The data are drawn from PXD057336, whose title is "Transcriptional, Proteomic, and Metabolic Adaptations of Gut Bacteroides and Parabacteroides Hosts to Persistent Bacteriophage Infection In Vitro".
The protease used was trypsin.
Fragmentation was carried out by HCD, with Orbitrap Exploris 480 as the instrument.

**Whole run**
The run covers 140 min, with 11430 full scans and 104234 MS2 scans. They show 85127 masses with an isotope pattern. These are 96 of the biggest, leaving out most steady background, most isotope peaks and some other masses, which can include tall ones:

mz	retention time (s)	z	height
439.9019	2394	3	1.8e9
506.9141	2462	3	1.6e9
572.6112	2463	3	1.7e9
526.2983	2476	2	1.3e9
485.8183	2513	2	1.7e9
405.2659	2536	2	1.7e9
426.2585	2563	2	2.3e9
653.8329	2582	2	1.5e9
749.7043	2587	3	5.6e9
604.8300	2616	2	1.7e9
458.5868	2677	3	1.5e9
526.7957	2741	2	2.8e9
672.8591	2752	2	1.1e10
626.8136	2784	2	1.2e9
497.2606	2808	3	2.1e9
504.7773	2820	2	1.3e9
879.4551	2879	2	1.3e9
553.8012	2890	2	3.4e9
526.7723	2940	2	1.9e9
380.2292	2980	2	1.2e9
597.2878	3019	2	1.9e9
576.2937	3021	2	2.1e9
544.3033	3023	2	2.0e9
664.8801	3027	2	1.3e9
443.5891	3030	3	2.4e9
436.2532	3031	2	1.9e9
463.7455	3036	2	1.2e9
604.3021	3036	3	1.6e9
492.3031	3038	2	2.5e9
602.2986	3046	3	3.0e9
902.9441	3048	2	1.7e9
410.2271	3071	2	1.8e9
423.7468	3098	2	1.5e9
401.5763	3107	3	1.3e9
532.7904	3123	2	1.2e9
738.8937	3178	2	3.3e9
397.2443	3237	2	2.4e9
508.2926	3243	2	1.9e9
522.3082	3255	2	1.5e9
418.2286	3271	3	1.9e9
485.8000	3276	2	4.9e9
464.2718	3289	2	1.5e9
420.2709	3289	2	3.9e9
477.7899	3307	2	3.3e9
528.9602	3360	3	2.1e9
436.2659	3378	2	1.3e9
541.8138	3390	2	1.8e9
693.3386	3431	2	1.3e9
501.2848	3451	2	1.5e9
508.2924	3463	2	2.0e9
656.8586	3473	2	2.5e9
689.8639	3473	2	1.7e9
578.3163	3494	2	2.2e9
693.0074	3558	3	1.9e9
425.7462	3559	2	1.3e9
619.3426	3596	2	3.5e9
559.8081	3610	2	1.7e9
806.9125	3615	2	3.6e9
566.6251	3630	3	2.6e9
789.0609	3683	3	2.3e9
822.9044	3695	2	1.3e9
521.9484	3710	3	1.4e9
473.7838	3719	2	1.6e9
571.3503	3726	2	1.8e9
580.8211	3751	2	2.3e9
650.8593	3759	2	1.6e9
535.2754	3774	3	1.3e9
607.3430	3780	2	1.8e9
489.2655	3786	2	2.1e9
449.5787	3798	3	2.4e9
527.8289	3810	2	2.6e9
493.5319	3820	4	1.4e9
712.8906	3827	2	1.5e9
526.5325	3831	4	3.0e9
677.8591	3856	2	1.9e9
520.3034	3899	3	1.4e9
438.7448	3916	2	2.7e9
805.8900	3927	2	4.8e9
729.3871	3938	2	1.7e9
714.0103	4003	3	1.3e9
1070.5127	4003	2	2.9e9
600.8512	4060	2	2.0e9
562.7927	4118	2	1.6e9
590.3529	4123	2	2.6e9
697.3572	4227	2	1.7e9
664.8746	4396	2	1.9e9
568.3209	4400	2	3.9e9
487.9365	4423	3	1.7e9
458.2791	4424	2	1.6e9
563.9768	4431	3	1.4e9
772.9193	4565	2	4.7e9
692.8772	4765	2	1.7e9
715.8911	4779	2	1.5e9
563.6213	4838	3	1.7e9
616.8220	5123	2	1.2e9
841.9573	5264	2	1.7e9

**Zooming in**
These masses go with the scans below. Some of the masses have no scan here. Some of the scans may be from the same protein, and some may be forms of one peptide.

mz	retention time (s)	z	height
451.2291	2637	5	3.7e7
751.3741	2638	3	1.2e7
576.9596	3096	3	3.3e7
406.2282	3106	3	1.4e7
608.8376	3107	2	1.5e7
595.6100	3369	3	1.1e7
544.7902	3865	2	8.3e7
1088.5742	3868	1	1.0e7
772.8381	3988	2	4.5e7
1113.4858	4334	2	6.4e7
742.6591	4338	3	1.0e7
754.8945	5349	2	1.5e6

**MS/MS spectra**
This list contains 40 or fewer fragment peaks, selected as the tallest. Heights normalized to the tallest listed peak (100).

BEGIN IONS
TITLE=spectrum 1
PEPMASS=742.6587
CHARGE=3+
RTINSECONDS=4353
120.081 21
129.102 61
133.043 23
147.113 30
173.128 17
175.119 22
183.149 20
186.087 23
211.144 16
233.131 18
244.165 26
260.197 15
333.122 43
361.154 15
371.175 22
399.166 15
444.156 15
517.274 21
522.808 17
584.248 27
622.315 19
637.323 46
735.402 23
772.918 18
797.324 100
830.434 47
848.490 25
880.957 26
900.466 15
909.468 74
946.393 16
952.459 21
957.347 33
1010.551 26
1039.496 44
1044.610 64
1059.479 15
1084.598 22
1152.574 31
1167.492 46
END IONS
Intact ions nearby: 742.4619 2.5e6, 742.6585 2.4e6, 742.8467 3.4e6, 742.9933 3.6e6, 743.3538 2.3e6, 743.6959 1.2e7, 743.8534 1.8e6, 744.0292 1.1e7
Peaks accounted for: 133.043 [imm(C(cam))] | 173.128 [a2] | 175.119 [y1] | 371.175 [int(PLC(cam))] | 399.166 [y6++] | 444.156 [int(PC(cam)GE)] | 584.248 [y9++] | 797.324 [y6] | 946.393 [b9] | 957.347 [y7] | 1059.479 [b10] | 1167.492 [y9]
Candidate peptides:
* TVSTNPC(cam)GEIPLC(cam)PYDSC(cam)R, 90%
Protein: Vitamin B12-dependent ribonucleotide reductase (DWX27_15670, A0A3E4KYZ8, Bacteroides intestinalis)
Probably co-isolated: NAM(ox)LSNM(ox)AC(cam)SLIK, charge 2, m/z 742.85; its peaks: 147.113 [y1] | 186.087 [b2] | 260.197 [y2] | 333.122 [b3] | 952.459 [y8] | 1039.496 [y9] | 1152.574 [y10]

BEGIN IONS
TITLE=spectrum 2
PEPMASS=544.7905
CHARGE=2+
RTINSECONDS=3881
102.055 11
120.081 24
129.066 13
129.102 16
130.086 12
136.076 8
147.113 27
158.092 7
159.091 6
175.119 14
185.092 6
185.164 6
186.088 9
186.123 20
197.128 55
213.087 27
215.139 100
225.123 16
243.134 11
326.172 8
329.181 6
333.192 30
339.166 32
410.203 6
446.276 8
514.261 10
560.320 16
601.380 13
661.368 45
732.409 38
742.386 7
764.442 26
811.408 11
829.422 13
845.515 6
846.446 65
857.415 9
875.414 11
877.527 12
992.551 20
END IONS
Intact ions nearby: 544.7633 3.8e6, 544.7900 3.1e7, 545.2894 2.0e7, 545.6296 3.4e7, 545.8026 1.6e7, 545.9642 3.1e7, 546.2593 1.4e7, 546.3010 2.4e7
Peaks accounted for: 102.055 [a1] | 129.102 [y1-H2O] | 130.086 [y1-NH3] | 147.113 [y1] | 158.092 [int(NA-CO)] | 159.091 [imm(W)] | 186.088 [int(NA)] | 215.139 [a2] | 225.123 [b2-H2O] | 243.134 [b2] | 329.181 [a3] | 333.192 [y2] | 339.166 [b3-H2O] | 410.203 [b4-H2O] | 446.276 [y3] | 560.320 [y4] | 661.368 [y5] | 732.409 [y6] | 829.422 [y7-NH3] | 846.446 [y7]
Candidate peptides:
* EINATNLWK, 99%
Protein: Vitamin B12-dependent ribonucleotide reductase (DWX27_15670, A0A3E4KYZ8, Bacteroides intestinalis)

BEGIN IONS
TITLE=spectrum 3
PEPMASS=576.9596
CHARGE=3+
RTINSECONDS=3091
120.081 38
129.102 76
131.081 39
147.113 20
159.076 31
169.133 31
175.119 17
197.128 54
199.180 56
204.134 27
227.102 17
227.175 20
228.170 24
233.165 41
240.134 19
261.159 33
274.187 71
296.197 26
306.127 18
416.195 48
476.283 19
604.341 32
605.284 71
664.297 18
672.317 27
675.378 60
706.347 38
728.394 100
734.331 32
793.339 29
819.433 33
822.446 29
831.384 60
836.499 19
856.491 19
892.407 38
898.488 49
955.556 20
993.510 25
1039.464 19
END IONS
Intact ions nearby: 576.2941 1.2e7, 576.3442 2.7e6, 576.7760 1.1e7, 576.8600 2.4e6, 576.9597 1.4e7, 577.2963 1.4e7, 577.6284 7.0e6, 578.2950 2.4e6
Peaks accounted for: 175.119 [y1] | 199.180 [a2] | 227.175 [b2] | 274.187 [y2] | 416.195 [y7++] | 605.284 [y5] | 734.331 [y6] | 831.384 [y7] | 898.488 [b8]
Candidate peptides:
* IIEKIDADPESEDVR, 90%
Protein: Vitamin B12-dependent ribonucleotide reductase (DWX27_15670, A0A3E4KYZ8, Bacteroides intestinalis)
Probably co-isolated: SAGNFAQLTSR, charge 2, m/z 576.29; its peaks: 159.076 [b2] | 476.283 [y4] | 604.341 [y5] | 675.378 [y6] | 822.446 [y7] | 993.510 [y9]

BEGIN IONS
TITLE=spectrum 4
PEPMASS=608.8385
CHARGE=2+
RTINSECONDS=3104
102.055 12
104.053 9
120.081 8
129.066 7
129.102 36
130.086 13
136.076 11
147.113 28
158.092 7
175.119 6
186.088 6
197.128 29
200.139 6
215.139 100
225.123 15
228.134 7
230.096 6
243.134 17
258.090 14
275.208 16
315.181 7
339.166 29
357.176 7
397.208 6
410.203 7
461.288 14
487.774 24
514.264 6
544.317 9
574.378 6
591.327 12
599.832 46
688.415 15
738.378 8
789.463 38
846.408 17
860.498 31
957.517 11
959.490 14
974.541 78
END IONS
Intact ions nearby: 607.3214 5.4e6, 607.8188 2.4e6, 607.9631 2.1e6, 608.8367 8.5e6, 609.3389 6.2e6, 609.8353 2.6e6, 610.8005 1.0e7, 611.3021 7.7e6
Relative to scan 2, the neutral mass is about 128.10 Da heavier. Recurring here: scan 2's b2 and y1. Shifted by that mass: that scan's y2 to 461.288 (y3 here), y4 to 688.415 (y5 here), y5 to 789.463 (y6 here), y6 to 860.498 (y7 here), y7 to 974.541 (y8 here).
Peaks accounted for: 102.055 [a1] | 129.102 [y1-H2O] | 130.086 [y1-NH3] | 147.113 [y1] | 158.092 [int(NA-CO)] | 186.088 [int(NA)] | 200.139 [int(IN-CO)] | 215.139 [a2] | 225.123 [b2-H2O] | 228.134 [int(IN)] | 243.134 [b2] | 275.208 [y2] | 315.181 [int(WK)] | 339.166 [b3-H2O] | 357.176 [b3] | 410.203 [b4-H2O] | 461.288 [y3] | 487.774 [y8++] | 544.317 [y9++] | 599.832 [precursor-H2O++] | 688.415 [y5] | 738.378 [b7-H2O] | 789.463 [y6] | 860.498 [y7] | 957.517 [y8-NH3] | 974.541 [y8]
Candidate peptides:
* EINATNLWKK, 99%
Protein: Vitamin B12-dependent ribonucleotide reductase (DWX27_15670, A0A3E4KYZ8, Bacteroides intestinalis)

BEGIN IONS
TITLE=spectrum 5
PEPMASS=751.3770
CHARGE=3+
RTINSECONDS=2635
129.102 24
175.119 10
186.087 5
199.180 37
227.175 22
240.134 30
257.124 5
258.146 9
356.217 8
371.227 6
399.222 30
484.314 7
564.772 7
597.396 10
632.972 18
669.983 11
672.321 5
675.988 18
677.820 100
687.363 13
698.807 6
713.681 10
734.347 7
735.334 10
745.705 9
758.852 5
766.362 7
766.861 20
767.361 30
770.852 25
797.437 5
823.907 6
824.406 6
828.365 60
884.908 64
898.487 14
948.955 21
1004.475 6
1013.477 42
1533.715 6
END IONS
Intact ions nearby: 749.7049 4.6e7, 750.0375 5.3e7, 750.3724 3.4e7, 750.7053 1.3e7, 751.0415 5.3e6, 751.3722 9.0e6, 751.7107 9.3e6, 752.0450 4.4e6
Compared with scan 3, this peptide measures about 523.25 Da heavier. Shared peaks include scan 3's b2, b8 and y1. Moved by the same mass, divided by the ion's charge: scan 3's y2 to 797.437 (y6 here), y7++ to 677.820 (y11++ here).
Peaks accounted for: 175.119 [y1] | 199.180 [a2] | 227.175 [b2] | 240.134 [int(EK-H2O)] | 258.146 [int(EK)] | 356.217 [b3] | 371.227 [int(IEK)] | 399.222 [y6++] | 484.314 [b4] | 564.772 [y9++] | 597.396 [b5] | 632.972 [y16+++] | 675.988 [y17+++] | 677.820 [y11++] | 713.681 [y18+++] | 735.334 [y12++] | 745.705 [precursor-NH3+++] | 770.852 [y13++] | 797.437 [y6] | 828.365 [y14++] | 884.908 [y15++] | 898.487 [b8] | 948.955 [y16++] | 1004.475 [y17-H2O++] | 1013.477 [y17++]
Candidate peptides:
* IIEKIDADPESEDVRHTER, 99%
Protein: Vitamin B12-dependent ribonucleotide reductase (DWX27_15670, A0A3E4KYZ8, Bacteroides intestinalis)

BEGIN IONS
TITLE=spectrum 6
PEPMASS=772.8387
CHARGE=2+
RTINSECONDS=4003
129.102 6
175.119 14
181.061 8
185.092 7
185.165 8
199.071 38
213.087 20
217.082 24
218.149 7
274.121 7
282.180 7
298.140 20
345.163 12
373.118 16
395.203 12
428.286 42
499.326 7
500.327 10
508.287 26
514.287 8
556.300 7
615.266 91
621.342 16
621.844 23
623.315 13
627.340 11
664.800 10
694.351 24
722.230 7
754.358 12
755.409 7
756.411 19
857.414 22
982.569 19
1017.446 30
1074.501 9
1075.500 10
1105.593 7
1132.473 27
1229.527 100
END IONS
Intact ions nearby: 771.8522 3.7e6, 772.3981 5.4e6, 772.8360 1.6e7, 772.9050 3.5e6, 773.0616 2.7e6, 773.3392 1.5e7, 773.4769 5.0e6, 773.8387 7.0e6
Peaks accounted for: 175.119 [y1] | 185.092 [int(PD-CO)] | 199.071 [b2-H2O] | 213.087 [int(PD)] | 217.082 [b2] | 298.140 [b3-H2O] | 373.118 [int(PDC(cam))] | 395.203 [y3] | 508.287 [y4] | 615.266 [y10++] | 623.315 [y5] | 664.800 [y11++] | 694.351 [y6] | 857.414 [y7] | 1017.446 [y8] | 1132.473 [y9] | 1229.527 [y10]
Candidate peptides:
* ESVPDC(cam)YADLGYR, 99%
Protein: Vitamin B12-dependent ribonucleotide reductase (DWX27_15670, A0A3E4KYZ8, Bacteroides intestinalis)

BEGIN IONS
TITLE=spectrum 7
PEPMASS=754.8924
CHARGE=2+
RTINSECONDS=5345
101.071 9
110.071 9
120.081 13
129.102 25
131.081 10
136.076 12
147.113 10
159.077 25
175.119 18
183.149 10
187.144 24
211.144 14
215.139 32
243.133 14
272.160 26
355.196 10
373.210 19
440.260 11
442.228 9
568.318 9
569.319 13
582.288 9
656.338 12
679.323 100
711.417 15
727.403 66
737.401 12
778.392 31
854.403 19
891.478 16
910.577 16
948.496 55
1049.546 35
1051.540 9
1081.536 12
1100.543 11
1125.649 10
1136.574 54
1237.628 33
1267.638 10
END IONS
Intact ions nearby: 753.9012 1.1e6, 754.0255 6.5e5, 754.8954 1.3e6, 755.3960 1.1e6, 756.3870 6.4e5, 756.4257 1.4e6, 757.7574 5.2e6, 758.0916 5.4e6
Peaks accounted for: 120.081 [imm(F)] | 131.081 [a2] | 159.077 [b2] | 175.119 [y1] | 187.144 [int(LT-CO)] | 215.139 [int(LT)] | 272.160 [b3] | 355.196 [b4-H2O] | 373.210 [b4] | 442.228 [b5-H2O] | 679.323 [y5] | 778.392 [y6] | 891.478 [y7] | 948.496 [y8] | 1049.546 [y9] | 1136.574 [y10] | 1237.628 [y11]
Candidate peptides:
* SALTSTGLVPFMER, 99%
Protein: Vitamin B12-dependent ribonucleotide reductase (DWX27_15670, A0A3E4KYZ8, Bacteroides intestinalis)

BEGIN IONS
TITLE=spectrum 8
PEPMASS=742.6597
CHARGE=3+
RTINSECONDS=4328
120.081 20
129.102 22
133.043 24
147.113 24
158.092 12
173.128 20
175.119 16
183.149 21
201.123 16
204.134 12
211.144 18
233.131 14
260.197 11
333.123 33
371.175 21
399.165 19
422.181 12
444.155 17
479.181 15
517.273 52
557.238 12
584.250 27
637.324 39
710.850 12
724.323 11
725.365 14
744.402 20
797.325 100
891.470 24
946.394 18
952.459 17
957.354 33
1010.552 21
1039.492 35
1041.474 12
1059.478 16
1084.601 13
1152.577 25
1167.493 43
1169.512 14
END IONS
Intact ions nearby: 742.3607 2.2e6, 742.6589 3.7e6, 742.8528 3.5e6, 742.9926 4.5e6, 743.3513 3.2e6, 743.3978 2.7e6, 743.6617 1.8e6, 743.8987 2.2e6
The same precursor as scan 1 and at about the same time. Recurring here: that scan's b9, b10, y1, y6, y6++, y7, y9 and y9++.
Peaks accounted for: 133.043 [imm(C(cam))] | 158.092 [y1-NH3] | 173.128 [a2] | 175.119 [y1] | 201.123 [b2] | 371.175 [int(PLC(cam))] | 399.165 [y6++] | 422.181 [y3] | 444.155 [int(PC(cam)GE)] | 479.181 [y7++] | 557.238 [int(PC(cam)GEI)] | 584.250 [y9++] | 797.325 [y6] | 946.394 [b9] | 957.354 [y7] | 1041.474 [b10-H2O] | 1059.478 [b10] | 1167.493 [y9]
Candidate peptides:
* TVSTNPC(cam)GEIPLC(cam)PYDSC(cam)R, 90%
Protein: Vitamin B12-dependent ribonucleotide reductase (DWX27_15670, A0A3E4KYZ8, Bacteroides intestinalis)
Probably co-isolated: NAM(ox)LSNM(ox)AC(cam)SLIK, charge 2, m/z 742.85; its peaks: 147.113 [y1] | 260.197 [y2] | 333.123 [b3] | 952.459 [y8] | 1039.492 [y9] | 1152.577 [y10]

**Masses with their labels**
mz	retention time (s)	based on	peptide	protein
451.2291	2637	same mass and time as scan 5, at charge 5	IIEKIDADPESEDVRHTER	Vitamin B12-dependent ribonucleotide reductase (A0A3E4KYZ8)
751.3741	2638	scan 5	IIEKIDADPESEDVRHTER	Vitamin B12-dependent ribonucleotide reductase (A0A3E4KYZ8)
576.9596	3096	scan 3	IIEKIDADPESEDVR	Vitamin B12-dependent ribonucleotide reductase (A0A3E4KYZ8)
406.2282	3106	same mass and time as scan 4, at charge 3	EINATNLWKK	Vitamin B12-dependent ribonucleotide reductase (A0A3E4KYZ8)
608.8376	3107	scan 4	EINATNLWKK	Vitamin B12-dependent ribonucleotide reductase (A0A3E4KYZ8)
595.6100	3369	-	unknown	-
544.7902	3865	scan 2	EINATNLWK	Vitamin B12-dependent ribonucleotide reductase (A0A3E4KYZ8)
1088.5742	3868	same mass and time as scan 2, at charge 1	EINATNLWK	Vitamin B12-dependent ribonucleotide reductase (A0A3E4KYZ8)
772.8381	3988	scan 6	ESVPDC(cam)YADLGYR	Vitamin B12-dependent ribonucleotide reductase (A0A3E4KYZ8)
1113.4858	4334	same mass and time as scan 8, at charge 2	TVSTNPC(cam)GEIPLC(cam)PYDSC(cam)R	Vitamin B12-dependent ribonucleotide reductase (A0A3E4KYZ8)
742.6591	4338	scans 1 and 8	TVSTNPC(cam)GEIPLC(cam)PYDSC(cam)R	Vitamin B12-dependent ribonucleotide reductase (A0A3E4KYZ8)
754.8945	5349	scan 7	SALTSTGLVPFMER	Vitamin B12-dependent ribonucleotide reductase (A0A3E4KYZ8)

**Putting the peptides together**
- Scans 1, 2, 3, 4, 5, 6, 7 and 8: 7 peptides of Vitamin B12-dependent ribonucleotide reductase (DWX27_15670, A0A3E4KYZ8, Bacteroides intestinalis). These scans cover residues 155-168, 248-257, 279-310 and 360-378 of its 845 residues.